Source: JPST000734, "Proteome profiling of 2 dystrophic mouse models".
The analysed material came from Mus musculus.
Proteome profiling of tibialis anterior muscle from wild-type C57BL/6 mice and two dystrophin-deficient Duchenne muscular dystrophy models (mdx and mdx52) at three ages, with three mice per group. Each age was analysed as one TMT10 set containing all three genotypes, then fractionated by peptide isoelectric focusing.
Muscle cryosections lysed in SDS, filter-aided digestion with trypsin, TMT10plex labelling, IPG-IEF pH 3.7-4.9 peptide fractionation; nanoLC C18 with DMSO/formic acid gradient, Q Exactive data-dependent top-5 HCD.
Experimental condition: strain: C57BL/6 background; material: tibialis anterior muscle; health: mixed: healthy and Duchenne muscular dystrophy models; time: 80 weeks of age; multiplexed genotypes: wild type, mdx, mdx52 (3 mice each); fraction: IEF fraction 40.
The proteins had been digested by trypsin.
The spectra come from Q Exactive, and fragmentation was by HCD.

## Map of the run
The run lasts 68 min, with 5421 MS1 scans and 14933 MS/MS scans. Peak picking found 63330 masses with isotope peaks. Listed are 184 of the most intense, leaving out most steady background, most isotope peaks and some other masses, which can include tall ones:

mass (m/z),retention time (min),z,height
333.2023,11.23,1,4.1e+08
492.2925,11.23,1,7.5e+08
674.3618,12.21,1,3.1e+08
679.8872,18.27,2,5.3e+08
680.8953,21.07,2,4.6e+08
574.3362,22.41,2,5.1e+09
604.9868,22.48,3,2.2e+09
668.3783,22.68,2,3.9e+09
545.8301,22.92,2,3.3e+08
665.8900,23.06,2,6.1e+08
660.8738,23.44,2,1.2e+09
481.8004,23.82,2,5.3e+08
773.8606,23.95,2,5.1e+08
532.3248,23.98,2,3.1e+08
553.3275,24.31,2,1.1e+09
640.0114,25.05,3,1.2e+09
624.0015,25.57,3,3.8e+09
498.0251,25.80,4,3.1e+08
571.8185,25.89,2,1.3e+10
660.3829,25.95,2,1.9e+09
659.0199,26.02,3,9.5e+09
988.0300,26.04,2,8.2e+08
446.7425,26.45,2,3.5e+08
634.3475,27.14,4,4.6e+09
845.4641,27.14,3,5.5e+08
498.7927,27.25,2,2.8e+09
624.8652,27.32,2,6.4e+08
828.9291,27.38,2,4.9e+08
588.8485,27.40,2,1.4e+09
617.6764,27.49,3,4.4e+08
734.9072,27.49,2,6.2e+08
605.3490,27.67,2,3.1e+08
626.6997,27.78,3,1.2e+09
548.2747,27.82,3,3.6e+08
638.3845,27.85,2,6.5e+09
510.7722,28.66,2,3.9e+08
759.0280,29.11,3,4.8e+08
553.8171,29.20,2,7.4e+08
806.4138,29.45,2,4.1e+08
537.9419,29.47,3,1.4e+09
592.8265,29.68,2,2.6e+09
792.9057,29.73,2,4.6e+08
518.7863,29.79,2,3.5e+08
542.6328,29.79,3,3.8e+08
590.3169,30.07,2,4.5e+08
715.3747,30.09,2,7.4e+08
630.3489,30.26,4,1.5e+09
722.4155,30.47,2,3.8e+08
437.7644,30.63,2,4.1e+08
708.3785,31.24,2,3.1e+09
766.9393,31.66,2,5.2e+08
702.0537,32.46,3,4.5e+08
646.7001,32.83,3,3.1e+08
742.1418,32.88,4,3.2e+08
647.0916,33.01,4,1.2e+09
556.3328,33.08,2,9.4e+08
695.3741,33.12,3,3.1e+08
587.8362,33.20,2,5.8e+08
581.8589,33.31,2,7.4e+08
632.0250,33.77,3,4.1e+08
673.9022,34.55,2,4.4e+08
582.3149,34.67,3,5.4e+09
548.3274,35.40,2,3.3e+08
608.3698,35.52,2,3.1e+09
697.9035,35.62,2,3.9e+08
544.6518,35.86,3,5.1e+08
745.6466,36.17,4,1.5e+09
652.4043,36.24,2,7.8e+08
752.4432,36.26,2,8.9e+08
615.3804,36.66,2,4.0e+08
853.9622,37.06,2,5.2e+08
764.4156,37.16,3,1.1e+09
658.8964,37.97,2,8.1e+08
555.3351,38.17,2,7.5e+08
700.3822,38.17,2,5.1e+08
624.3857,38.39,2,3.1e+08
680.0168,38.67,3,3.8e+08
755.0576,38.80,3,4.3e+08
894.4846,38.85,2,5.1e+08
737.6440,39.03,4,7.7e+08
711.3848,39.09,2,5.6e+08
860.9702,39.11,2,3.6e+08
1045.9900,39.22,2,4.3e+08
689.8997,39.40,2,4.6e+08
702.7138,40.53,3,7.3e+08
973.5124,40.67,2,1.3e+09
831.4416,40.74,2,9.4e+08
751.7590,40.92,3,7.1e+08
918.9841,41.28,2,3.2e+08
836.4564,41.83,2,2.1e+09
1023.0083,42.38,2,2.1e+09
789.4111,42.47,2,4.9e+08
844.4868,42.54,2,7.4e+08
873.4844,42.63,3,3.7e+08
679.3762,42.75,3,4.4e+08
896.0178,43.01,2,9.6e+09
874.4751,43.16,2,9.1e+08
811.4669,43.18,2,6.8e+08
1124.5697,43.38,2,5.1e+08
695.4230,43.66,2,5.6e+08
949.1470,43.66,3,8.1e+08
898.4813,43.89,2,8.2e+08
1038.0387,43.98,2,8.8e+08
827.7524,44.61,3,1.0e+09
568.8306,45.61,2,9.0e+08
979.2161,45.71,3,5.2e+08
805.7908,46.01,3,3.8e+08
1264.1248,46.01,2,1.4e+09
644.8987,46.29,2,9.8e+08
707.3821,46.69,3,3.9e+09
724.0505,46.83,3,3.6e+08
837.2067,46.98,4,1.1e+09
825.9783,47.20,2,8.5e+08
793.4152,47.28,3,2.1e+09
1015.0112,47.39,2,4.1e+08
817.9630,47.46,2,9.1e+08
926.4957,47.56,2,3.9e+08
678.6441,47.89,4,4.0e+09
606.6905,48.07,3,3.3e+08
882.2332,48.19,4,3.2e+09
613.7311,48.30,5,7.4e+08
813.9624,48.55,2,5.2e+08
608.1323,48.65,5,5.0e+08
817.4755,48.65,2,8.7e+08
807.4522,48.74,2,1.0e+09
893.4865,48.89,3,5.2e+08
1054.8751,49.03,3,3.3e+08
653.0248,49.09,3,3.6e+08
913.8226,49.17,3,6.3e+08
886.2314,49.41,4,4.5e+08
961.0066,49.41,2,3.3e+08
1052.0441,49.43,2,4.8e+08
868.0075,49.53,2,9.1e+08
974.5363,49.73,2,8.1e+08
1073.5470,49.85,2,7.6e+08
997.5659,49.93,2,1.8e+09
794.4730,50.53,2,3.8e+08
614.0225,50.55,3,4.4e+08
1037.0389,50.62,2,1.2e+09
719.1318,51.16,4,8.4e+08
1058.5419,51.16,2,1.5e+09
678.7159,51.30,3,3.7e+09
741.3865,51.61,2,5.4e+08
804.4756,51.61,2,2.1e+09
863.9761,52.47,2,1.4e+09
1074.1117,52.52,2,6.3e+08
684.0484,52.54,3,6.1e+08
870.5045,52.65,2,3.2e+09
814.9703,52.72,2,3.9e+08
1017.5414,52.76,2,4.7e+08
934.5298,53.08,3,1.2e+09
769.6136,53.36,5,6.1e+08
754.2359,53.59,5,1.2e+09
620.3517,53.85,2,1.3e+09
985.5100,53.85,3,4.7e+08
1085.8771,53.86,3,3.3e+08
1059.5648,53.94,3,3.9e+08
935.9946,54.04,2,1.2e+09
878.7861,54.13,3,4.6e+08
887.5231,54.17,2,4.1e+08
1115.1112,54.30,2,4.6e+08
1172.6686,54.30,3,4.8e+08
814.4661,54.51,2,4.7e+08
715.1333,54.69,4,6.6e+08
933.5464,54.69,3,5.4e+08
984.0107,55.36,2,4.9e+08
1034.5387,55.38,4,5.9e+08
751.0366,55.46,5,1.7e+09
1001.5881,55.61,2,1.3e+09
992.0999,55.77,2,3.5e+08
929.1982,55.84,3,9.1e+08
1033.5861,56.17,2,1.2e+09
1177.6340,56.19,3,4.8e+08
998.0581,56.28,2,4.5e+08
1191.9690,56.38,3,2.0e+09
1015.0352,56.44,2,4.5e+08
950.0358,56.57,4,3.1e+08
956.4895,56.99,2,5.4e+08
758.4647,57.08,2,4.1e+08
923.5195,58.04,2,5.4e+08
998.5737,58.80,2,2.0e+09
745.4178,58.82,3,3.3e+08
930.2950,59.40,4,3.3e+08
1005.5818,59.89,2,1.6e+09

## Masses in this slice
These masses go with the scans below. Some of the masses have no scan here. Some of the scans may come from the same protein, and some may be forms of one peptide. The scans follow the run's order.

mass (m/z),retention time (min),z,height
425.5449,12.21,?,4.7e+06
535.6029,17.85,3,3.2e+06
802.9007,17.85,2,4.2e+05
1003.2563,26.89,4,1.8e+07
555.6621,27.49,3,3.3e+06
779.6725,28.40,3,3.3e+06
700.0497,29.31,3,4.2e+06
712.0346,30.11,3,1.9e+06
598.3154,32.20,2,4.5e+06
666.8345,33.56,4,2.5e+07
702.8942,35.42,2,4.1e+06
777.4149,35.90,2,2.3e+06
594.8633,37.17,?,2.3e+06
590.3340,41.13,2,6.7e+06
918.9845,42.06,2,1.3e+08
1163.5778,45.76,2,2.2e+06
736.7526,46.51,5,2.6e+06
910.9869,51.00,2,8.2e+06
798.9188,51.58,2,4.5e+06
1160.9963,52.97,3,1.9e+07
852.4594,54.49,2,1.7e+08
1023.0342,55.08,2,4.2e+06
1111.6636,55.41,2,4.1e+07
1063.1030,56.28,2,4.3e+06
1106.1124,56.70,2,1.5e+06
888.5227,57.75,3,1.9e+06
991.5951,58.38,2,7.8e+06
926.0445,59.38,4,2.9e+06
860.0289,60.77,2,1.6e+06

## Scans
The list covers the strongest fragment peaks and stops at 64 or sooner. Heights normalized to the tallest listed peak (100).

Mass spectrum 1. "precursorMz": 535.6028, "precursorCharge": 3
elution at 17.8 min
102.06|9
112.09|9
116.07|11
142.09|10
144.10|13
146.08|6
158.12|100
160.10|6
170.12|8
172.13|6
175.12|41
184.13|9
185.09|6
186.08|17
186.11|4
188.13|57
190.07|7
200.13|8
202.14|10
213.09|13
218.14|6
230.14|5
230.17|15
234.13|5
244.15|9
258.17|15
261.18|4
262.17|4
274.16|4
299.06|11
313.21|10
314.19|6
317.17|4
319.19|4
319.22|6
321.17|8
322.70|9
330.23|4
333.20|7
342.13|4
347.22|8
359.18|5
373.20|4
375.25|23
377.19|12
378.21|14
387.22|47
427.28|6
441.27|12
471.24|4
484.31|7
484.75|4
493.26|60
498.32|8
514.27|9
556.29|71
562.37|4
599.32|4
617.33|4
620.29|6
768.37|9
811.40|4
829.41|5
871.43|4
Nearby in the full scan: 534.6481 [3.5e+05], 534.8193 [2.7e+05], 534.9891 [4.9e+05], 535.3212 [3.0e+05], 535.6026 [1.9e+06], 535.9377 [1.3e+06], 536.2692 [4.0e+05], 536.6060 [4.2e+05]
Labelled peaks:
  175.12 y1 +R
  258.17 y4++ +ALR
  322.70 y5++ +E
  387.22 y6++ +E
  493.26 y8++ +PD
  620.29 b3 +[TMT6plex]-M[Oxidation]QD
  313.21 y2-H2O
  314.19 y2-NH3
  427.28 y3-NH3
  498.32 y4-NH3
  378.21 y6-H2O++
  871.43 y7-NH3
  484.75 y8-NH3++
  441.27 b2-CH4SO
  556.29 b3-CH4SO
  768.37 b5-CH4SO
  514.27 precursor-CH4SO+++
  342.13 int PDE
  102.06 imm. E
  112.09 imm. R-NH3
  230.17 tag ion
Best candidate: [TMT6plex]-M[Oxidation]QDPDEEALRR [secure]
Source protein: LIM domain-binding protein 3 (Ldb3, Q9JKS4)

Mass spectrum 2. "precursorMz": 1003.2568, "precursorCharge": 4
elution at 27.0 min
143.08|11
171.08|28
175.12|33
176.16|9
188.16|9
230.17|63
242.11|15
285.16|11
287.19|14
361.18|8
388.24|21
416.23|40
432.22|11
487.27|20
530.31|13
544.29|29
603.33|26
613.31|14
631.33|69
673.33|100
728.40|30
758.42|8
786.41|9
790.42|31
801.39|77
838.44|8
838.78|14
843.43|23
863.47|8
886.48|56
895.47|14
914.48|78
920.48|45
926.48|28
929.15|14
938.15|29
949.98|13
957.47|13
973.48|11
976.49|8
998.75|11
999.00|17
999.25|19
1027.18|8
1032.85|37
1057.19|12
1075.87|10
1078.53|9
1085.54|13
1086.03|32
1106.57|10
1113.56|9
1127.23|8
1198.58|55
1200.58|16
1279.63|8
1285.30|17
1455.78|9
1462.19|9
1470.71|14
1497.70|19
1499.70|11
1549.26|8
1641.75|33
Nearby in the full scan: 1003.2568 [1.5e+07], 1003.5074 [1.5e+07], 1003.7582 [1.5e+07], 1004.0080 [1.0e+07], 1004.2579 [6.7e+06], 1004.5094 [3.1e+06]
Labelled peaks:
  175.12 y1 +R
  361.18 y3 +GE
  432.22 y4 +A
  673.33 y7 +P[Oxidation]GA
  786.41 y8 +L
  843.43 y9 +G
  957.47 y10 +N
  1085.54 y12 +GA
  1198.58 y13 +P[Oxidation]
  1497.70 y16 +P[Oxidation]GE
  1641.75 y18 +GS
  1086.03 y21++ +GK[TMT6plex]D
  1032.85 y28+++
  1127.23 y31+++ +P[Oxidation]GI
  287.19 b1 +[TMT6plex]-G
  416.23 b2 +E
  487.27 b3 +A
  544.29 b4 +G
  631.33 b5 +S
  801.39 b7 +P[Oxidation]G
  914.48 b8 +I
  920.48 b15++
  790.42 b18+++ +GK[TMT6plex]D
  838.44 b20+++ +GS
  938.15 b23+++ +P[Oxidation]GE
  613.31 b5-H2O
  388.24 a2
  603.33 a5
  886.48 a8
  998.75 precursor-H2O++++
  999.00 precursor-NH3++++
  143.08 int AA
  171.08 int P[Oxidation]G
  242.11 int P[Oxidation]GA
  285.16 int NGL
  530.31 int DGK[TMT6plex]
  230.17 tag ion
  838.78 b20+++ isotope
  999.25 precursor-NH3++++ isotope
Best candidate: [TMT6plex]-GEAGSP[Oxidation]GIP[Oxidation]GPK[TMT6plex]GEDGK[TMT6plex]DGSP[Oxidation]GEP[Oxidation]GANGLP[Oxidation]GAAGER [favoured]
Source protein: Collagen alpha-1(III) chain (Col3a1, P08121), if the peptide is right

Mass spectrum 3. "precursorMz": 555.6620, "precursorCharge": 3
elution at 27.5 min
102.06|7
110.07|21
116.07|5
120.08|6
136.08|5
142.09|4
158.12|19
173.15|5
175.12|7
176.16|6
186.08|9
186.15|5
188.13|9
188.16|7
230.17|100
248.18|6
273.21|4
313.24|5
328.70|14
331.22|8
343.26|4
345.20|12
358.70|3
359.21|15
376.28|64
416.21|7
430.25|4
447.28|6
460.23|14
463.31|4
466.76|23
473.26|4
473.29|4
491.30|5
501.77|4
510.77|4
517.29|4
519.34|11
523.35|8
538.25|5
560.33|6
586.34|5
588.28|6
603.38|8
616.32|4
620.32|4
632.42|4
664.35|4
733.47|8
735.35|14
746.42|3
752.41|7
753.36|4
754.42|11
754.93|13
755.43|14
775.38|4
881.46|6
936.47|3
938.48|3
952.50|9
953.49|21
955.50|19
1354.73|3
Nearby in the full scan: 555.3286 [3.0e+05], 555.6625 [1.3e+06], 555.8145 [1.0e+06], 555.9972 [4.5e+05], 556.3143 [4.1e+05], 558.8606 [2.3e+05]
Labelled peaks:
  376.28 y1 +K[TMT6plex]
  519.34 y2 +E[Methyl]
  632.42 y3 +I
  733.47 y4 +T
  603.38 y6++ +K[TMT6plex]D
  345.20 b1 +[TMT6plex]-D
  460.23 b2 +D
  466.76 b4++ +K[TMT6plex]D
  517.29 b5++ +T
  230.17 tag ion
Best candidate: [TMT6plex]-DDK[TMT6plex]DTIE[Methyl]K[TMT6plex] [probable]
Source protein: Ras-related C3 botulinum toxin substrate 1 (Rac1, P63001) (or a close relative)

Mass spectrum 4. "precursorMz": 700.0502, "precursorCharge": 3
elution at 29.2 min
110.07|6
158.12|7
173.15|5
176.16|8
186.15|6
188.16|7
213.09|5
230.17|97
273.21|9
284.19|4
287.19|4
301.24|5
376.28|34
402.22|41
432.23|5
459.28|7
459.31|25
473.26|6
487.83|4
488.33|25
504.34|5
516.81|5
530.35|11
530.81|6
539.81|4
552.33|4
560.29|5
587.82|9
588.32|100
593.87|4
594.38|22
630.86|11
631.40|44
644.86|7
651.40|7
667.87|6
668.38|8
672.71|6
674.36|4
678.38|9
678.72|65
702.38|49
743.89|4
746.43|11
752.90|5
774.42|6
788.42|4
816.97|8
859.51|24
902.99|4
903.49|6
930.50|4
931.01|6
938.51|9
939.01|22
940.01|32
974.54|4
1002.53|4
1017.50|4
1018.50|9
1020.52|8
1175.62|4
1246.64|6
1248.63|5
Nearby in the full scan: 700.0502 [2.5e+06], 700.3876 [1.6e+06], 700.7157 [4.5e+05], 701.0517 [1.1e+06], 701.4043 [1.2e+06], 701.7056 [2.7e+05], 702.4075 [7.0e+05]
Labelled peaks:
  376.28 y1 +K[TMT6plex]
  287.19 b1 +[TMT6plex]-G
  402.22 b2 +D
  473.26 b3 +A
  560.29 b4 +S
  459.28 b5++ +K[TMT6plex]
  530.81 b6++ +E[Methyl]
  1175.62 b7 +D
  588.32 b7++
  644.86 b8++ +I
  702.38 b9++ +D
  752.90 b10++ +T
  788.42 b11++ +A
  459.31 y2-CH4SO
  530.35 y3-CH4SO
  631.40 y4-CH4SO
  746.43 y5-CH4SO
  859.51 y6-CH4SO
  974.54 y7-CH4SO
  1020.52 y7-H2O
  743.89 b10-H2O++
  678.72 precursor-CH4SO+++
  230.17 tag ion
Best candidate: [TMT6plex]-GDASK[TMT6plex]E[Methyl]DIDTAM[Oxidation]K[TMT6plex] [probable]
Source protein: Hydroxyacyl-coenzyme A dehydrogenase, mitochondrial (Hadh, Q61425)

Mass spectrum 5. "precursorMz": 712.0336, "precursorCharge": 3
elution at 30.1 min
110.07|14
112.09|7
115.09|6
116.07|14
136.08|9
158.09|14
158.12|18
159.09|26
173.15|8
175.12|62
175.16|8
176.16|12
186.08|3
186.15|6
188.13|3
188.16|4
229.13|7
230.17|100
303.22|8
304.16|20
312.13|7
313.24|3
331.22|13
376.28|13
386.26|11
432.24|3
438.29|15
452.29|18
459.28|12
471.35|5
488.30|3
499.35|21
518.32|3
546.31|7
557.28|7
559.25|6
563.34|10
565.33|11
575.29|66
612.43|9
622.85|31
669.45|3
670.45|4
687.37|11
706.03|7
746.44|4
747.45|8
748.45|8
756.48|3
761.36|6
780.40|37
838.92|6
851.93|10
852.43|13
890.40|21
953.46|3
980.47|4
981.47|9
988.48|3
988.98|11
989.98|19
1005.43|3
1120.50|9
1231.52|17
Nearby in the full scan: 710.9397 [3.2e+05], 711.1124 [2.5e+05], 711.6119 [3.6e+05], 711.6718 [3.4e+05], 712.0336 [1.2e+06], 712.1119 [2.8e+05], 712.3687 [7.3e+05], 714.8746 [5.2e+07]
Labelled peaks:
  175.12 y1 +R
  432.24 y3 +WA
  575.29 y4 +E[Methyl]
  761.36 y6 +AD
  890.40 y7 +E
  1005.43 y8 +D
  1231.52 y10 +PE
  331.22 b1 +[TMT6plex]-T
  459.28 b2 +Q
  546.31 b3 +S
  452.29 b4++ +K[TMT6plex]
  565.33 b6++ +PE
  622.85 b7++ +D
  687.37 b8++ +E
  780.40 b10++ +AD
  851.93 b11++ +E[Methyl]
  158.09 y1-NH3
  229.13 y2-NH3
  557.28 y4-H2O
  303.22 a1
  518.32 a3
  706.03 precursor-H2O+++
  112.09 imm. R-NH3
  159.09 imm. W
  230.17 tag ion
  852.43 b11++ isotope
Best candidate: [TMT6plex]-TQSK[TMT6plex]PEDEADE[Methyl]WAR [probable]
Source protein: LIM domain-binding protein 3 (Ldb3, Q9JKS4)

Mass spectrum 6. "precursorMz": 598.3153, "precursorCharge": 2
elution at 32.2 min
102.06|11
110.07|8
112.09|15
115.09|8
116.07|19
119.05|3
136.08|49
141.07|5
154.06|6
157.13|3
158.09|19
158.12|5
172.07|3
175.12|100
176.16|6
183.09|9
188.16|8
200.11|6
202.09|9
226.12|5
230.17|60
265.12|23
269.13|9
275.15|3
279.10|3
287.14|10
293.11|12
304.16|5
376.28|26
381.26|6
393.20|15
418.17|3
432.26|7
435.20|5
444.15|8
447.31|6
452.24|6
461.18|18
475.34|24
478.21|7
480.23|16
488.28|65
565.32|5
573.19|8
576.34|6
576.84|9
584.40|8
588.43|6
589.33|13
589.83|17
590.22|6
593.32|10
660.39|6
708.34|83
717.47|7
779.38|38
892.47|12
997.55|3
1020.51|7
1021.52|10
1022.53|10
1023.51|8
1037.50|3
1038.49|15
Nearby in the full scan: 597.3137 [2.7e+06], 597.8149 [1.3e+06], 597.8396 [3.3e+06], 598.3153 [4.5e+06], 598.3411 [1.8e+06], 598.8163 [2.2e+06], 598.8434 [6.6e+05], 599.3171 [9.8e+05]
Labelled peaks:
  175.12 y1 +R
  304.16 y2 +E
  488.28 y4 +AI
  393.20 b1 +[TMT6plex]-M[Dioxidation]
  480.23 b2 +S
  593.32 b3 +L
  708.34 b4 +D
  779.38 b5 +A
  892.47 b6 +I
  1021.52 b7 +E
  158.09 y1-NH3
  287.14 y2-NH3
  452.24 a2
  565.32 a3
  102.06 imm. E
  112.09 imm. R-NH3
  230.17 tag ion
Best candidate: [TMT6plex]-M[Dioxidation]SLDAIER [probable]
Source protein: Carnitine O-palmitoyltransferase 1, muscle isoform (Cpt1b, Q924X2)

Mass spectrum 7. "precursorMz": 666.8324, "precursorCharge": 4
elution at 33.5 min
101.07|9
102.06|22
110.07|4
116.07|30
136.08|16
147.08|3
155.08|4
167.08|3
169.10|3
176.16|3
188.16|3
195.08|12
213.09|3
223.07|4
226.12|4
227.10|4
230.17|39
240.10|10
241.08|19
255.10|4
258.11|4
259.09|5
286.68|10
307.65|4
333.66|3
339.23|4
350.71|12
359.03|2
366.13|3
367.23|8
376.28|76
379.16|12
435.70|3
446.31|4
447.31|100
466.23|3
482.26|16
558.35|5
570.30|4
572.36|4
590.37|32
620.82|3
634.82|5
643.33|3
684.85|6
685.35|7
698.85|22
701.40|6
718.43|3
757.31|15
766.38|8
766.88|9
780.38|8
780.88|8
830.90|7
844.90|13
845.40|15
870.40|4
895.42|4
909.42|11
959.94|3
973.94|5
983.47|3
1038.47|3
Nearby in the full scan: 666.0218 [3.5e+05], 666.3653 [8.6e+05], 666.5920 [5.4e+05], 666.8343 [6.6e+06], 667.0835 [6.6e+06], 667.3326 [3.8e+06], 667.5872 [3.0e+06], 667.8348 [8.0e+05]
Labelled peaks: none
Best candidate: not identified

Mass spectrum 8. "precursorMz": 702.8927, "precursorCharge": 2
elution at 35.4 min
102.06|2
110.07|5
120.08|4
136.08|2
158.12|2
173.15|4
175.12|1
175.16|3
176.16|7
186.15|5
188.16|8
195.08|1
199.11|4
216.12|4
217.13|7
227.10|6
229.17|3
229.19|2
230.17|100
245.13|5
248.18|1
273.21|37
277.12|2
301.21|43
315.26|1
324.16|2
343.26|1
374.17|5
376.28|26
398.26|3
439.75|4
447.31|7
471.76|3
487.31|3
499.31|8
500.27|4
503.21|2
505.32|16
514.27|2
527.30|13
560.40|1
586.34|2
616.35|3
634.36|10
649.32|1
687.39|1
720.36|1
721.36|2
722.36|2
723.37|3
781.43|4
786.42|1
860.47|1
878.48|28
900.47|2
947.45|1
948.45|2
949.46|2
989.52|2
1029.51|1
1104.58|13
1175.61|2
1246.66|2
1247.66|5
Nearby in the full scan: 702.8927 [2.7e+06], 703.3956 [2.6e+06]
Labelled peaks:
  376.28 y1 +K[TMT6plex]
  505.32 y2 +E
  634.36 y3 +E
  781.43 y4 +F
  878.48 y5 +P
  439.75 y5++
  1104.58 y7 +PE
  301.21 b1 +[TMT6plex]-A
  398.26 b2 +P
  527.30 b3 +E
  900.47 b6 +PFE
  1029.51 b7 +E
  487.31 y2-H2O
  616.35 y3-H2O
  860.47 y5-H2O
  989.52 y6-H2O
  273.21 a1
  499.31 a3
  199.11 int PE-CO
  217.13 int PF-CO
  227.10 int PE
  245.13 int PF
  277.12 int FE
  324.16 int PEP
  374.17 int EPF
  503.21 int EPFE
  102.06 imm. E
  120.08 imm. F
  230.17 tag ion
Best candidate: [TMT6plex]-APEPFEEK[TMT6plex] [secure]
Source protein: Large ribosomal subunit protein uL2m (Mrpl2, Q9D773)

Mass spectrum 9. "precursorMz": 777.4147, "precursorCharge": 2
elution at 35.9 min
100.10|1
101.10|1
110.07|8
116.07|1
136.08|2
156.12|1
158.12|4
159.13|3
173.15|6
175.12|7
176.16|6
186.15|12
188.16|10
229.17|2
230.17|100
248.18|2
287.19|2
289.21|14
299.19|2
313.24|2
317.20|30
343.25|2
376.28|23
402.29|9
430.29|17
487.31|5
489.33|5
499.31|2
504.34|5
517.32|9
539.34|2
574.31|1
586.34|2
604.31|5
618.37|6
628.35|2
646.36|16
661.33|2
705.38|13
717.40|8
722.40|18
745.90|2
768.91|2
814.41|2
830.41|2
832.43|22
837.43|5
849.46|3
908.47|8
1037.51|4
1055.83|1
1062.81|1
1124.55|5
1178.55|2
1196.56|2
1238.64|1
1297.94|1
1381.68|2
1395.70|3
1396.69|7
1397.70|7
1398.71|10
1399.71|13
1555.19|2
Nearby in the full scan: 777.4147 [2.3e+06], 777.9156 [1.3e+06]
Labelled peaks:
  376.28 y1 +K[TMT6plex]
  504.34 y2 +Q
  722.40 y3 +W[Dioxidation]
  837.43 y4 +D
  908.47 y5 +A
  1037.51 y6 +E
  1124.55 y7 +S
  317.20 b1 +[TMT6plex]-S
  430.29 b2 +L
  517.32 b3 +S
  646.36 b4 +E
  717.40 b5 +A
  832.43 b6 +D
  1178.55 b8 +W[Dioxidation]Q
  487.31 y2-NH3
  705.38 y3-NH3
  499.31 b3-H2O
  628.35 b4-H2O
  814.41 b6-H2O
  289.21 a1
  402.29 a2
  489.33 a3
  618.37 a4
  230.17 tag ion
Best candidate: [TMT6plex]-SLSEADW[Dioxidation]QK[TMT6plex] [probable]
Source protein: Methionine-R-sulfoxide reductase B2, mitochondrial (Msrb2, Q78J03)

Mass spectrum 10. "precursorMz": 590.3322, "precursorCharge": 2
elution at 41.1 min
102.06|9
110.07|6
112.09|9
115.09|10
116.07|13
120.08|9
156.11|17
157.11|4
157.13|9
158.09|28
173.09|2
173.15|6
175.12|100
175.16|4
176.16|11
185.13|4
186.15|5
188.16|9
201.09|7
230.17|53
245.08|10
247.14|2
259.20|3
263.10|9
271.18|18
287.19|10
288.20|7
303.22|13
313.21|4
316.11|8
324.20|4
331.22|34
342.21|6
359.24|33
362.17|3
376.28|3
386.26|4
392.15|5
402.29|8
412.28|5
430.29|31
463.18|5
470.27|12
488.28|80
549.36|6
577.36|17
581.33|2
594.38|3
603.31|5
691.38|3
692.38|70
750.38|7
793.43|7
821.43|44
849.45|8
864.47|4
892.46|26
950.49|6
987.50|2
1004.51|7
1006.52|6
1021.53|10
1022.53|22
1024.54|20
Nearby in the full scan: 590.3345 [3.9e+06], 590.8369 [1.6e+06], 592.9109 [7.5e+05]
Labelled peaks:
  175.12 y1 +R
  288.20 y2 +I
  359.24 y3 +A
  488.28 y4 +E
  603.31 y5 +D
  750.38 y6 +F
  849.45 y7 +V
  331.22 b1 +[TMT6plex]-T
  430.29 b2 +V
  577.36 b3 +F
  692.38 b4 +D
  821.43 b5 +E
  892.46 b6 +A
  157.11 y1-H2O
  158.09 y1-NH3
  271.18 y2-NH3
  342.21 y3-NH3
  470.27 y4-H2O
  412.28 b2-H2O
  303.22 a1
  402.29 a2
  549.36 a3
  793.43 a5
  864.47 a6
  581.33 precursor-H2O++
  157.13 int AI-CO
  173.09 int EA-CO
  185.13 int AI
  201.09 int EA
  245.08 int DE
  247.14 int VF
  263.10 int FD
  316.11 int DEA
  362.17 int VFD
  392.15 int FDE
  463.18 int FDEA
  102.06 imm. E
  112.09 imm. R-NH3
  120.08 imm. F
  230.17 tag ion
Best candidate: [TMT6plex]-TVFDEAIR [secure]
Source protein: Ras-related C3 botulinum toxin substrate 1 (Rac1, P63001) (or a close relative)

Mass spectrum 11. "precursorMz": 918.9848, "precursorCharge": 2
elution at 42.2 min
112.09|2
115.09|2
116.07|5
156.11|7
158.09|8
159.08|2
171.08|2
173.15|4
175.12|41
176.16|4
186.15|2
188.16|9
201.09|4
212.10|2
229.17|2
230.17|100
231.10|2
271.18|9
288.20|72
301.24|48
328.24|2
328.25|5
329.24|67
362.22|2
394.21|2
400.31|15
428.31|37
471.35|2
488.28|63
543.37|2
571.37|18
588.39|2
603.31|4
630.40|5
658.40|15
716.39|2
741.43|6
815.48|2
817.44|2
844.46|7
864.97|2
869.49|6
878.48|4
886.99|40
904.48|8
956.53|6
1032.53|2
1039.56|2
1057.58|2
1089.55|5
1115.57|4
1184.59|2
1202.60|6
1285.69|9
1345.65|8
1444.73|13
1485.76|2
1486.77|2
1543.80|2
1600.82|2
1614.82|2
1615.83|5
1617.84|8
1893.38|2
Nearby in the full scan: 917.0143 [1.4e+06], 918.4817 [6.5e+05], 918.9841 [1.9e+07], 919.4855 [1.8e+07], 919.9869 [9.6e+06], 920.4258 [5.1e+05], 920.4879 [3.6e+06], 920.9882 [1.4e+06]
Labelled peaks:
  175.12 y1 +R
  288.20 y2 +I
  488.28 y4 +AE
  603.31 y5 +D
  716.39 y6 +L
  817.44 y7 +T
  904.48 y8 +S
  1032.53 y9 +Q
  329.24 b1 +[TMT6plex]-V
  428.31 b2 +V
  658.40 b4 +ET
  158.09 y1-NH3
  271.18 y2-NH3
  1115.57 y10-CH4SO
  1444.73 y13-CH4SO
  741.43 b5-CH4SO
  869.49 b6-CH4SO
  956.53 b7-CH4SO
  1057.58 b8-CH4SO
  1285.69 b10-CH4SO
  1485.76 b12-CH4SO
  301.24 a1
  400.31 a2
  630.40 a4
  886.99 precursor-CH4SO++
  201.09 int AE
  231.10 int ET
  112.09 imm. R-NH3
  230.17 tag ion
  1486.77 b12-CH4SO isotope
Best candidate: [TMT6plex]-VVETM[Oxidation]QSTLDAEIR [secure]
Source protein: Myosin-8 (Myh8, P13542)

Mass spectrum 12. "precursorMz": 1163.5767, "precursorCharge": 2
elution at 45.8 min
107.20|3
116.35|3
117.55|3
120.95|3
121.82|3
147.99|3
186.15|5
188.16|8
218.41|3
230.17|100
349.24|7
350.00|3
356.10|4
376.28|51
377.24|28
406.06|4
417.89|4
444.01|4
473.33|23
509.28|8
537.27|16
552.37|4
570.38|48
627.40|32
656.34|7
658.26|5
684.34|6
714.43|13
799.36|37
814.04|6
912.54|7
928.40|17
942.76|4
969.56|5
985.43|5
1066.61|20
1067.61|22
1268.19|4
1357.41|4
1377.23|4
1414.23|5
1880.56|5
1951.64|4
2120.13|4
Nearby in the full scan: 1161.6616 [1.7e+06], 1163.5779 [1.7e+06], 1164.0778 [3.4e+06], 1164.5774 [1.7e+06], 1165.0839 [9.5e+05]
Labelled peaks:
  376.28 y1 +K[TMT6plex]
  473.33 y2 +P
  570.38 y3 +P
  627.40 y4 +G
  714.43 y5 +S
  912.54 y7 +PT
  969.56 y8 +G
  1066.61 y9 +P
  377.24 b1 +[TMT6plex]-F
  537.27 b2 +C[Carbamidomethyl]
  684.34 b3 +F
  799.36 b4 +D
  928.40 b5 +E
  985.43 b6 +G
  552.37 y3-H2O
  349.24 a1
  509.28 a2
  656.34 a3
  230.17 tag ion
  1067.61 y9 isotope
Best candidate: [TMT6plex]-FC[Carbamidomethyl]FDEGSSTPGPTSGPPK[TMT6plex] [secure]
Source protein: Synaptopodin 2-like protein (Synpo2l, Q8BWB1)

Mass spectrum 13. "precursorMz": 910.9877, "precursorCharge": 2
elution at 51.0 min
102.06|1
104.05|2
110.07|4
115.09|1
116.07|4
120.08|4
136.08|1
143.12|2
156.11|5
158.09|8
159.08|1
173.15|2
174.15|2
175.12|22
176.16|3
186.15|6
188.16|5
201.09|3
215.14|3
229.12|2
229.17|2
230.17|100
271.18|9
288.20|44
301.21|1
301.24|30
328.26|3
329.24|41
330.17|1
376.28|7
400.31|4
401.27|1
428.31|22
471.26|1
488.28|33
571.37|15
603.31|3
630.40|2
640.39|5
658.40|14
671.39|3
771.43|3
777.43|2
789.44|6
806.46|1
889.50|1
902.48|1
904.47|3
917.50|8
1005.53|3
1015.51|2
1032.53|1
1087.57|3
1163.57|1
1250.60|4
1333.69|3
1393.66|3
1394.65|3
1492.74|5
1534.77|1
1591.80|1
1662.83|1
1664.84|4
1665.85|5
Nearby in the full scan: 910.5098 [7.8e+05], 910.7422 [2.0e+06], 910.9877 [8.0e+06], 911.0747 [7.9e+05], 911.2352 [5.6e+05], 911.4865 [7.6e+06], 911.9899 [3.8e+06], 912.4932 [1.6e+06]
Relative to scan 11, the neutral mass is about 15.99 Da lighter. Recurring here: scan 11's b2, b4, y1, y2, y4, y5, y8 and y9.
Labelled peaks:
  175.12 y1 +R
  288.20 y2 +I
  488.28 y4 +AE
  603.31 y5 +D
  904.47 y8 +STL
  1032.53 y9 +Q
  1163.57 y10 +M
  1393.66 y12 +ET
  1492.74 y13 +V
  329.24 b1 +[TMT6plex]-V
  428.31 b2 +V
  658.40 b4 +ET
  789.44 b5 +M
  917.50 b6 +Q
  1333.69 b10
  158.09 y1-NH3
  271.18 y2-NH3
  471.26 y4-NH3
  1015.51 y9-NH3
  640.39 b4-H2O
  771.43 b5-H2O
  1087.57 b8-H2O
  301.24 a1
  400.31 a2
  630.40 a4
  889.50 a6
  902.48 precursor-NH3++
  201.09 int AE
  215.14 int TL
  229.12 int VE
  330.17 int VET
  102.06 imm. E
  104.05 imm. M
  230.17 tag ion
  1394.65 y12 isotope
Best candidate: [TMT6plex]-VVETMQSTLDAEIR [secure]
Source protein: Myosin-8 (Myh8, P13542)

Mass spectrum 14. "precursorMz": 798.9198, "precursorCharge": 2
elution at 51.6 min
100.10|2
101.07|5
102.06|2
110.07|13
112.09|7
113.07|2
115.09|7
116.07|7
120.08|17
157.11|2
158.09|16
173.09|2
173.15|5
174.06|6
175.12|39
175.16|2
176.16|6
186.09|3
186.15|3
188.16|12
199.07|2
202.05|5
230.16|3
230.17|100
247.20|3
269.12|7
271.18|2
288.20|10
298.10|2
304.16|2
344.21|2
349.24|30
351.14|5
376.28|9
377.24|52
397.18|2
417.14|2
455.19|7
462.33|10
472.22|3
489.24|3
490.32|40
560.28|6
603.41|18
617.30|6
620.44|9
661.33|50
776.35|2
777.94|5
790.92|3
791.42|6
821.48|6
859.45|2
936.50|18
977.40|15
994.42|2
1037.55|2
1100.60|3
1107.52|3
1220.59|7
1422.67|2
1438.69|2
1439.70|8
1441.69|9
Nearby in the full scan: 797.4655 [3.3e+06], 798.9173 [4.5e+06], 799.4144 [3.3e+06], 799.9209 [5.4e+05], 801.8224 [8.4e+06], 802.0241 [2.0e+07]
Labelled peaks:
  175.12 y1 +R
  304.16 y2 +E
  489.24 y4 +GQ
  560.28 y5 +A
  661.33 y6 +T
  776.35 y7 +D
  994.42 y8 +W[Dioxidation]
  1107.52 y9 +I
  1220.59 y10 +L
  377.24 b1 +[TMT6plex]-F
  490.32 b2 +L
  603.41 b3 +I
  821.48 b4 +W[Dioxidation]
  936.50 b5 +D
  1037.55 b6 +T
  157.11 y1-H2O
  158.09 y1-NH3
  472.22 y4-NH3
  977.40 y8-NH3
  349.24 a1
  462.33 a2
  173.09 int TA
  186.09 int GQ
  101.07 imm. Q
  102.06 imm. E
  112.09 imm. R-NH3
  120.08 imm. F
  230.17 tag ion
Best candidate: [TMT6plex]-FLIW[Dioxidation]DTAGQER [probable]
Source protein: Ras-related protein Rab-31 (Rab31, Q921E2) (or a close relative)

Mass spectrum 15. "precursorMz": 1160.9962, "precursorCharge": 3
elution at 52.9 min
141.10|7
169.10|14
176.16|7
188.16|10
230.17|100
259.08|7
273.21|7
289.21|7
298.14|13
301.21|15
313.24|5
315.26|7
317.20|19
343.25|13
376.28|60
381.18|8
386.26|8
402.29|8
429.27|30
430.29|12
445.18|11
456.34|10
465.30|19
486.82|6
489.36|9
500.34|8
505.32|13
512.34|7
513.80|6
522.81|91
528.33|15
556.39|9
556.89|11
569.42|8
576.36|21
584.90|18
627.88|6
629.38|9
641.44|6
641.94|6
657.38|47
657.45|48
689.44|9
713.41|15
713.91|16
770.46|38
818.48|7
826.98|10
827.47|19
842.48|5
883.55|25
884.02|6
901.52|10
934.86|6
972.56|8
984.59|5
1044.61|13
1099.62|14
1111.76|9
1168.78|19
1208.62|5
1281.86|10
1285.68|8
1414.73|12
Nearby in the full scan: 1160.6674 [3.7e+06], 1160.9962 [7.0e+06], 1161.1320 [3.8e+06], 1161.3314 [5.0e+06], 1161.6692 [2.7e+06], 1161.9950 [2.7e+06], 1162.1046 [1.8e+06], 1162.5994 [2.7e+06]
Labelled peaks:
  376.28 y1 +K[TMT6plex]
  489.36 y2 +L
  657.45 y4 +PA
  1111.76 y6 +PK[TMT6plex]
  556.39 y6++
  1168.78 y7 +G
  584.90 y7++
  1281.86 y8 +L
  641.44 y8++
  301.21 b1 +[TMT6plex]-A
  429.27 b2 +Q
  528.33 b3 +V
  657.38 b4 +E
  770.46 b5 +I
  883.55 b6 +I
  984.59 b7 +T
  1099.62 b8 +D
  1285.68 b10 +GE
  1414.73 b11 +E
  273.21 a1
  500.34 a3
  629.38 a4
  141.10 int PA-CO
  169.10 int PA
  298.14 int EPA
  445.18 int PAEM[Oxidation]
  512.34 int GPK[TMT6plex]
  230.17 tag ion
  556.89 y6++ isotope
  641.94 y8++ isotope
Best candidate: [TMT6plex]-AQVEIITDGEEPAEM[Oxidation]IQVLGPK[TMT6plex]PALK[TMT6plex] with an M+1 precursor [probable] or [TMT6plex]-AQVEIITDGEEP[Oxidation]AEMIQVLGPK[TMT6plex]PALK[TMT6plex] with an M+1 precursor [outside chance]
Positional isomers that this scan does not fully resolve.
Source protein: Macrophage-capping protein (Capg, P24452)

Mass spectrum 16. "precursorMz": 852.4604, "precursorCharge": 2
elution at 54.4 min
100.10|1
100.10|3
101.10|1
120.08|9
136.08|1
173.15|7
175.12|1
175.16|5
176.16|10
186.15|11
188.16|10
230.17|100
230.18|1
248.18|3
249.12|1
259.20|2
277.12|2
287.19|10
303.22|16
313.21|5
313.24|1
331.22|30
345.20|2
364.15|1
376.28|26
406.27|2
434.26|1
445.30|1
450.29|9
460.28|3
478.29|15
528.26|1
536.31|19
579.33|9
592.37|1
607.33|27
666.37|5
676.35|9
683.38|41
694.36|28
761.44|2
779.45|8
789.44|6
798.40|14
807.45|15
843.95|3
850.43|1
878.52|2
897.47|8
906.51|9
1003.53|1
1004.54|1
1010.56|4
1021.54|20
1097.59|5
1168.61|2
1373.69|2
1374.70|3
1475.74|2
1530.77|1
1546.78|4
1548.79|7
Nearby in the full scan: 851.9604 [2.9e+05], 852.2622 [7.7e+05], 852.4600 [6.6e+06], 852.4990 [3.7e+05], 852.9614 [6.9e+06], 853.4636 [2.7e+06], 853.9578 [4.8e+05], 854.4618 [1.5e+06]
Labelled peaks:
  376.28 y1 +K[TMT6plex]
  536.31 y2 +C[Carbamidomethyl]
  683.38 y3 +F
  798.40 y4 +D
  897.47 y5 +V
  1010.56 y6 +L
  1097.59 y7 +S
  1373.69 y9 +FE
  331.22 b1 +[TMT6plex]-T
  478.29 b2 +F
  607.33 b3 +E
  694.36 b4 +S
  807.45 b5 +L
  906.51 b6 +V
  1021.54 b7 +D
  1168.61 b8 +F
  460.28 b2-H2O
  676.35 b4-H2O
  789.44 b5-H2O
  1003.53 b7-H2O
  303.22 a1
  450.29 a2
  579.33 a3
  666.37 a4
  779.45 a5
  878.52 a6
  843.95 precursor-NH3++
  249.12 int FE-CO
  277.12 int FE
  364.15 int FES
  120.08 imm. F
  230.17 tag ion
  1004.54 b7-H2O isotope
  1374.70 y9 isotope
Best candidate: [TMT6plex]-TFESLVDFC[Carbamidomethyl]K[TMT6plex] [secure]
Source protein: Hydroxyacyl-coenzyme A dehydrogenase, mitochondrial (Hadh, Q61425)

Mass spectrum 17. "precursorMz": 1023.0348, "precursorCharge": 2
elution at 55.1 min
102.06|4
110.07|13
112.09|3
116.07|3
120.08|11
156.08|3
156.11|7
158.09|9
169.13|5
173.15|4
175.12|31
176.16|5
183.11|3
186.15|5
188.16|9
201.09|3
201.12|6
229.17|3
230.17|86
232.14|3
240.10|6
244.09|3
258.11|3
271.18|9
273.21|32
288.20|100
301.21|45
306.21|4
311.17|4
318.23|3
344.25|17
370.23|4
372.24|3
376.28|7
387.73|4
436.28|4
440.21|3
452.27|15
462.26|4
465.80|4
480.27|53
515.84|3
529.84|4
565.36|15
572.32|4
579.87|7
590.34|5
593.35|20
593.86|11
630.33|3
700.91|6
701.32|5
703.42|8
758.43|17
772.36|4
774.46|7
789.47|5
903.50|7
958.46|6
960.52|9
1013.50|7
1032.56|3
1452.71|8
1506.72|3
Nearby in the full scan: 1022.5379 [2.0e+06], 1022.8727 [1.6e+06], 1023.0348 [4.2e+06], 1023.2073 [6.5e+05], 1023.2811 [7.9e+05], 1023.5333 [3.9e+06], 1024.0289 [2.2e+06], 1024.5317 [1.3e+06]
Labelled peaks: none
Best candidate: unidentified

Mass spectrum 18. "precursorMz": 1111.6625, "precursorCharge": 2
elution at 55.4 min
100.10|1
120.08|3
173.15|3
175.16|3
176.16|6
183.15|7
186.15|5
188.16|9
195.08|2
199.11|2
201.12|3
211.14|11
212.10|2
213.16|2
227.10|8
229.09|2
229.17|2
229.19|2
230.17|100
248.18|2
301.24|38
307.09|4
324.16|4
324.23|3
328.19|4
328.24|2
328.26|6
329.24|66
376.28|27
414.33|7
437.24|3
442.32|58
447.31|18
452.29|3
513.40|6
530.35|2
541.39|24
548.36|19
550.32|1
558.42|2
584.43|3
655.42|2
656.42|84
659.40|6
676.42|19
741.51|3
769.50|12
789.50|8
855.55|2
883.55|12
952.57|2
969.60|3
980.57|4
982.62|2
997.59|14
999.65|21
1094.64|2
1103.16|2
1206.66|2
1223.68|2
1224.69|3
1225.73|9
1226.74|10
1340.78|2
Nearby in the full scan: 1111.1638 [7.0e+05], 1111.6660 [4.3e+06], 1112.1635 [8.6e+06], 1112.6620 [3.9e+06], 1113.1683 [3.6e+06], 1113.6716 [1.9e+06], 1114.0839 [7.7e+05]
Labelled peaks:
  376.28 y1 +K[TMT6plex]
  447.31 y2 +A
  548.36 y3 +T
  676.42 y4 +Q
  789.50 y5 +I
  999.65 y7 +PL
  1225.73 y9 +PE
  329.24 b1 +[TMT6plex]-V
  442.32 b2 +L
  541.39 b3 +V
  656.42 b4 +D
  769.50 b5 +I
  883.55 b6 +N
  997.59 b7 +N
  1094.64 b8 +P
  1223.68 b9 +E
  530.35 y3-H2O
  659.40 y4-NH3
  982.62 y7-NH3
  980.57 b7-NH3
  1206.66 b9-NH3
  301.24 a1
  414.33 a2
  513.40 a3
  741.51 a5
  855.55 a6
  969.60 a7
  1103.16 precursor-NH3++
  183.15 int PL-CO
  199.11 int PE-CO
  211.14 int PL
  212.10 int NP
  213.16 int LV
  227.10 int PE
  229.09 int NN
  324.16 int PEP
  324.23 int PLI
  328.19 int LVD
  437.24 int PEPL
  452.29 int PLIQ
  550.32 int PEPLI
  230.17 tag ion
  1226.74 y9 isotope
Best candidate: [TMT6plex]-VLVDINNPEPLIQTAK[TMT6plex] [secure]
Source protein: T-complex protein 1 subunit epsilon (Cct5, P80316)

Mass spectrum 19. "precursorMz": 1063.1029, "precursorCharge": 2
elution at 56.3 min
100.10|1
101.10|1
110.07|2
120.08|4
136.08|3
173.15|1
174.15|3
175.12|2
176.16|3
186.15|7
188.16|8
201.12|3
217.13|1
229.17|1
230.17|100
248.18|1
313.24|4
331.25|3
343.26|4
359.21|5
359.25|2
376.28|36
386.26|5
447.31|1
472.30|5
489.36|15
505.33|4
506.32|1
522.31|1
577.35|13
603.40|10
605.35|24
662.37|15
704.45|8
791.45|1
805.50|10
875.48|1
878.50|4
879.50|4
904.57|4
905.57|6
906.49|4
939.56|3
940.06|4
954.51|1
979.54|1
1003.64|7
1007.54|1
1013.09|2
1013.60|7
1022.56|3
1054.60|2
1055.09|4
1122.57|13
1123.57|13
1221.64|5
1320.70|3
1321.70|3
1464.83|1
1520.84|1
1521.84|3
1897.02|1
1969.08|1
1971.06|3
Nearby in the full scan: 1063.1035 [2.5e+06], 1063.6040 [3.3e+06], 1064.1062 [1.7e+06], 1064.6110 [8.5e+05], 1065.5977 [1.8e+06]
Labelled peaks:
  376.28 y1 +K[TMT6plex]
  489.36 y2 +L
  603.40 y3 +N
  704.45 y4 +T
  805.50 y5 +T
  904.57 y6 +V
  1003.64 y7 +V
  1520.84 y12
  605.35 b2 +[TMT6plex]-FK[Succinyl]
  662.37 b3 +G
  906.49 b5 +PF
  1007.54 b6 +T
  1122.57 b7 +D
  1221.64 b8 +V
  1320.70 b9 +V
  359.25 y1-NH3
  577.35 a2
  878.50 a5
  201.12 int VT
  120.08 imm. F
  230.17 tag ion
  879.50 a5 isotope
  1123.57 b7 isotope
  1321.70 b9 isotope
Best candidate: [TMT6plex]-FK[Succinyl]GPFTDVVTTNLK[TMT6plex] [probable]
Source protein: Vesicle-associated membrane protein-associated protein A (Vapa, Q9WV55)

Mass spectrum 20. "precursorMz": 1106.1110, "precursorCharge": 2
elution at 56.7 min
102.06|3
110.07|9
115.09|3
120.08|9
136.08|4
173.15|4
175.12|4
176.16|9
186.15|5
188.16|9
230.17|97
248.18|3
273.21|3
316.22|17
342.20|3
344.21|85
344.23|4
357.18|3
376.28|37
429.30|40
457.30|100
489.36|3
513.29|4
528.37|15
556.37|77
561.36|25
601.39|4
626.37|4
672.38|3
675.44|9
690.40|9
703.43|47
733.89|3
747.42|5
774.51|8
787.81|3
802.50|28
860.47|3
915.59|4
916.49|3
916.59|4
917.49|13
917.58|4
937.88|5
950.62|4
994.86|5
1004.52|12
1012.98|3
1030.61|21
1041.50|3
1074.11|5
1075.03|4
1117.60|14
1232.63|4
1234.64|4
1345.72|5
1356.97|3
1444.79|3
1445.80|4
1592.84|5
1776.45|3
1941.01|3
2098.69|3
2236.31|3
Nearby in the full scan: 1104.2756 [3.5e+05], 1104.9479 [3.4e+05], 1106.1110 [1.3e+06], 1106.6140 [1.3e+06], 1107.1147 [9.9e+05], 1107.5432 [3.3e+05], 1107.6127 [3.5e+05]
Labelled peaks:
  376.28 y1 +K[TMT6plex]
  561.36 y3 +GQ
  690.40 y4 +E
  344.21 b1 +[TMT6plex]-N
  457.30 b2 +L
  556.37 b3 +V
  703.43 b4 +F
  802.50 b5 +V
  915.59 b6 +I
  1030.61 b7 +D
  860.47 y6-CH4SO
  917.49 y7-CH4SO
  1004.52 y8-CH4SO
  1117.60 y9-CH4SO
  1232.63 y10-CH4SO
  1345.72 y11-CH4SO
  1444.79 y12-CH4SO
  316.22 a1
  429.30 a2
  528.37 a3
  675.44 a4
  774.51 a5
  1074.11 precursor-CH4SO++
  342.20 int IDI
  102.06 imm. E
  120.08 imm. F
  230.17 tag ion
  916.59 b6 isotope
Best candidate: [TMT6plex]-NLVFVIDISGSM[Oxidation]EGQK[TMT6plex] [secure]
Source protein: Inter-alpha-trypsin inhibitor heavy chain H1 (Itih1, Q61702)

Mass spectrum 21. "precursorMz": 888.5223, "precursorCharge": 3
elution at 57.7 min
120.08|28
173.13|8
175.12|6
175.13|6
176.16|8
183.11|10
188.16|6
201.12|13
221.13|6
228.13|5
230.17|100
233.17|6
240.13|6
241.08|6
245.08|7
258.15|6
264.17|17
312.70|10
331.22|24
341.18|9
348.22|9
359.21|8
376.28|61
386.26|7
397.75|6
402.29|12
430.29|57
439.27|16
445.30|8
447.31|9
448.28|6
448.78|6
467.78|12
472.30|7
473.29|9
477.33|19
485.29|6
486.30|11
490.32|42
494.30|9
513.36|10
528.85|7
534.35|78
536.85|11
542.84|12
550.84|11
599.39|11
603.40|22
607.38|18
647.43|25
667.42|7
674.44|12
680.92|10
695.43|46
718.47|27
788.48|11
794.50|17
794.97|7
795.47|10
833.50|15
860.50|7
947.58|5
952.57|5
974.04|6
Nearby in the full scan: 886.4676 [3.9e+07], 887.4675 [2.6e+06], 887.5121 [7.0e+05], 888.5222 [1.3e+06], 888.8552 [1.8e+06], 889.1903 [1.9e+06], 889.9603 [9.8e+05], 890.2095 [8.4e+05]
Labelled peaks:
  376.28 y1 +K[TMT6plex]
  477.33 y2 +T
  534.35 y3 +G
  647.43 y4 +I
  718.47 y5 +A
  833.50 y6 +D
  359.21 b1 +[TMT6plex]-E
  494.30 b5++
  550.84 b6++ +I
  607.38 b7++ +I
  680.92 b8++ +F
  794.97 b10++ +ID
  485.29 b5-H2O++
  331.22 a1
  120.08 imm. F
  230.17 tag ion
  795.47 b10++ isotope
Best candidate: [TMT6plex]-EK[TMT6plex]AP[Oxidation]SIIFIDELDAIGTK[TMT6plex] [favoured]
Source protein: 26S proteasome regulatory subunit 6A (Psmc3, O88685), if the peptide is right

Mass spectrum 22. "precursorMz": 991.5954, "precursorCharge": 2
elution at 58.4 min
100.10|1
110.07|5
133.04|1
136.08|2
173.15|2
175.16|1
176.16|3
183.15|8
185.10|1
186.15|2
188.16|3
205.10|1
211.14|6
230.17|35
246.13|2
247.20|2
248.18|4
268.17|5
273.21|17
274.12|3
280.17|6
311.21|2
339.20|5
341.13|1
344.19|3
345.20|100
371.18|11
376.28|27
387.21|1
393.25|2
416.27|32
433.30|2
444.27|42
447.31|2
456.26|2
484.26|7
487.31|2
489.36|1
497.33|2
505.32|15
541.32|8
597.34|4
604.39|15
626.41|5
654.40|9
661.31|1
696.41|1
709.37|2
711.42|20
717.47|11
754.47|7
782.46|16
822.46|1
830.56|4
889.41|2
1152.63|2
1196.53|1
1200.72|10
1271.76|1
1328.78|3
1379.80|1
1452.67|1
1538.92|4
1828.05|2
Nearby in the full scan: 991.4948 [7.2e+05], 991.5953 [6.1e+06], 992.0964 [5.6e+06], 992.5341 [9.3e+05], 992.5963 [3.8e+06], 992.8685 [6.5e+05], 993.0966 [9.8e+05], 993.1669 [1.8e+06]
Labelled peaks:
  376.28 y1 +K[TMT6plex]
  505.32 y2 +E
  604.39 y3 +V
  717.47 y4 +I
  830.56 y5 +I
  1200.72 y8 +PLC[Carbamidomethyl]
  1271.76 y9 +A
  1328.78 y10 +G
  1538.92 y12 +PL
  345.20 b1 +[TMT6plex]-D
  444.27 b2 +V
  541.32 b3 +P
  654.40 b4 +L
  711.42 b5 +G
  782.46 b6 +A
  1152.63 b9 +PLC[Carbamidomethyl]
  487.31 y2-H2O
  416.27 a2
  626.41 a4
  754.47 a6
  183.15 int PL-CO
  211.14 int PL
  246.13 int LC[Carbamidomethyl]-CO
  268.17 int PLG
  274.12 int LC[Carbamidomethyl]
  339.20 int PLGA
  371.18 int PLC[Carbamidomethyl]
  387.21 int LC[Carbamidomethyl]I
  484.26 int PLC[Carbamidomethyl]I
  597.34 int PLC[Carbamidomethyl]II
  696.41 int PLC[Carbamidomethyl]IIV
  133.04 imm. C(cam)
  230.17 tag ion
Best candidate: [TMT6plex]-DVPLGAPLC[Carbamidomethyl]IIVEK[TMT6plex] [secure]
Source protein: Dihydrolipoyllysine-residue acetyltransferase component of pyruvate dehydrogenase complex, mitochondrial (Dlat, Q8BMF4)

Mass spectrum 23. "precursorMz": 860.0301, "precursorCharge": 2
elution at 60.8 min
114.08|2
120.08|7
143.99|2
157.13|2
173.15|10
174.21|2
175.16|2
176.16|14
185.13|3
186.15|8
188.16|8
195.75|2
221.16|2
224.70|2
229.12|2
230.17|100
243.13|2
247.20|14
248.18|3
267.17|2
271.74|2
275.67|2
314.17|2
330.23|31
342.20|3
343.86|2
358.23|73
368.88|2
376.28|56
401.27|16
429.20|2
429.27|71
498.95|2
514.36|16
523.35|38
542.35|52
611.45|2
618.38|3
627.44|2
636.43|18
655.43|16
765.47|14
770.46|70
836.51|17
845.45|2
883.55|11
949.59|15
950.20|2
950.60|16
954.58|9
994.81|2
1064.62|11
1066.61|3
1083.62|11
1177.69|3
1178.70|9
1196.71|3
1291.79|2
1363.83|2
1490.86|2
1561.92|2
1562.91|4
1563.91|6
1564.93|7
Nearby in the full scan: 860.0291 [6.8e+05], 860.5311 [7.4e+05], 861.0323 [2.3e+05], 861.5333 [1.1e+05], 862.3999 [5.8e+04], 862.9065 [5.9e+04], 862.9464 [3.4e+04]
Labelled peaks:
  376.28 y1 +K[TMT6plex]
  523.35 y2 +F
  636.43 y3 +L
  765.47 y4 +E
  836.51 y5 +A
  949.59 y6 +I
  1064.62 y7 +D
  1177.69 y8 +L
  358.23 b1 +[TMT6plex]-Q
  429.27 b2 +A
  542.35 b3 +L
  655.43 b4 +L
  770.46 b5 +D
  883.55 b6 +I
  954.58 b7 +A
  1083.62 b8 +E
  1196.71 b9 +L
  1178.70 b9-H2O
  330.23 a1
  401.27 a2
  514.36 a3
  627.44 a4
  157.13 int AL-CO
  185.13 int AL
  229.12 int LD
  243.13 int EL
  314.17 int IAE
  342.20 int LLD
  429.20 int DIAE
  120.08 imm. F
  230.17 tag ion
  950.60 y6 isotope
Best candidate: [TMT6plex]-QALLDIAELFK[TMT6plex] [secure]
Source protein: Carnitine O-palmitoyltransferase 1, muscle isoform (Cpt1b, Q924X2)

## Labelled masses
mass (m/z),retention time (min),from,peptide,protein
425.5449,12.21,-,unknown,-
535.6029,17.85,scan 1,[TMT6plex]-M[Oxidation]QDPDEEALRR,Ldb3
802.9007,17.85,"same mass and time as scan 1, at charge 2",[TMT6plex]-M[Oxidation]QDPDEEALRR,Ldb3
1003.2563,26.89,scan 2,[TMT6plex]-GEAGSP[Oxidation]GIP[Oxidation]GPK[TMT6plex]GEDGK[TMT6plex]DGSP[Oxidation]GEP[Oxidation]GANGLP[Oxidation]GAAGER (uncertain),"Col3a1, if the peptide is right"
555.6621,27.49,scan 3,[TMT6plex]-DDK[TMT6plex]DTIE[Methyl]K[TMT6plex],Rac1 (or a close relative)
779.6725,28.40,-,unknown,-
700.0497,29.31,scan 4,[TMT6plex]-GDASK[TMT6plex]E[Methyl]DIDTAM[Oxidation]K[TMT6plex],Hadh
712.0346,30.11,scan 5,[TMT6plex]-TQSK[TMT6plex]PEDEADE[Methyl]WAR,Ldb3
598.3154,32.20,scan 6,[TMT6plex]-M[Dioxidation]SLDAIER,Cpt1b
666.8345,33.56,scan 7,unknown,-
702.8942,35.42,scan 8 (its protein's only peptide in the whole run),[TMT6plex]-APEPFEEK[TMT6plex],Mrpl2 (rests on one peptide)
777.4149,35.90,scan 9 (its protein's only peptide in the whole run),[TMT6plex]-SLSEADW[Dioxidation]QK[TMT6plex],Msrb2 (rests on one peptide)
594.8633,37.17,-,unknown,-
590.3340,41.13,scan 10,[TMT6plex]-TVFDEAIR,Rac1 (or a close relative)
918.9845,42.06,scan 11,[TMT6plex]-VVETM[Oxidation]QSTLDAEIR,Myh8
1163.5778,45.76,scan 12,[TMT6plex]-FC[Carbamidomethyl]FDEGSSTPGPTSGPPK[TMT6plex],Synpo2l
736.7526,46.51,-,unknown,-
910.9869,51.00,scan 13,[TMT6plex]-VVETMQSTLDAEIR,Myh8
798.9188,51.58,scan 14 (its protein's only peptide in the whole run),[TMT6plex]-FLIW[Dioxidation]DTAGQER,Rab31 (or a close relative) (rests on one peptide)
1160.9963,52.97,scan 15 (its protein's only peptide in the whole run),[TMT6plex]-AQVEIITDGEEPAEM[Oxidation]IQVLGPK[TMT6plex]PALK[TMT6plex] with an M+1 precursor (site uncertain),Capg (rests on one peptide)
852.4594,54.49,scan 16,[TMT6plex]-TFESLVDFC[Carbamidomethyl]K[TMT6plex],Hadh
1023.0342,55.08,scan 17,unknown,-
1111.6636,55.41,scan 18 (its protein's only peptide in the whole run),[TMT6plex]-VLVDINNPEPLIQTAK[TMT6plex],Cct5 (rests on one peptide)
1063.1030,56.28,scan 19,[TMT6plex]-FK[Succinyl]GPFTDVVTTNLK[TMT6plex],Vapa
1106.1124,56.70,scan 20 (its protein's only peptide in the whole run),[TMT6plex]-NLVFVIDISGSM[Oxidation]EGQK[TMT6plex],Itih1 (rests on one peptide)
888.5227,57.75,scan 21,[TMT6plex]-EK[TMT6plex]AP[Oxidation]SIIFIDELDAIGTK[TMT6plex] (uncertain),"Psmc3, if the peptide is right"
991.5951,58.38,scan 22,[TMT6plex]-DVPLGAPLC[Carbamidomethyl]IIVEK[TMT6plex],Dlat
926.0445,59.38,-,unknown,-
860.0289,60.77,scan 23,[TMT6plex]-QALLDIAELFK[TMT6plex],Cpt1b

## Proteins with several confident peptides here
- Scans 1 and 5: 2 peptides of LIM domain-binding protein 3 (Ldb3, Q9JKS4). These scans cover residues 249-262 and 284-294 of its 723 residues.
- Scans 3 and 10: 2 peptides of Ras-related C3 botulinum toxin substrate 1 (Rac1, P63001). These scans cover residues 121-128 and 167-174 of its 192 residues. Each could also come from a close relative.
- Scans 4 and 16: 2 peptides of Hydroxyacyl-coenzyme A dehydrogenase, mitochondrial (Hadh, Q61425). These scans cover residues 193-202 and 237-249 of its 314 residues.
- Scans 6 and 23: 2 peptides of Carnitine O-palmitoyltransferase 1, muscle isoform (Cpt1b, Q924X2). These scans cover residues 407-414 and 756-766 of its 772 residues.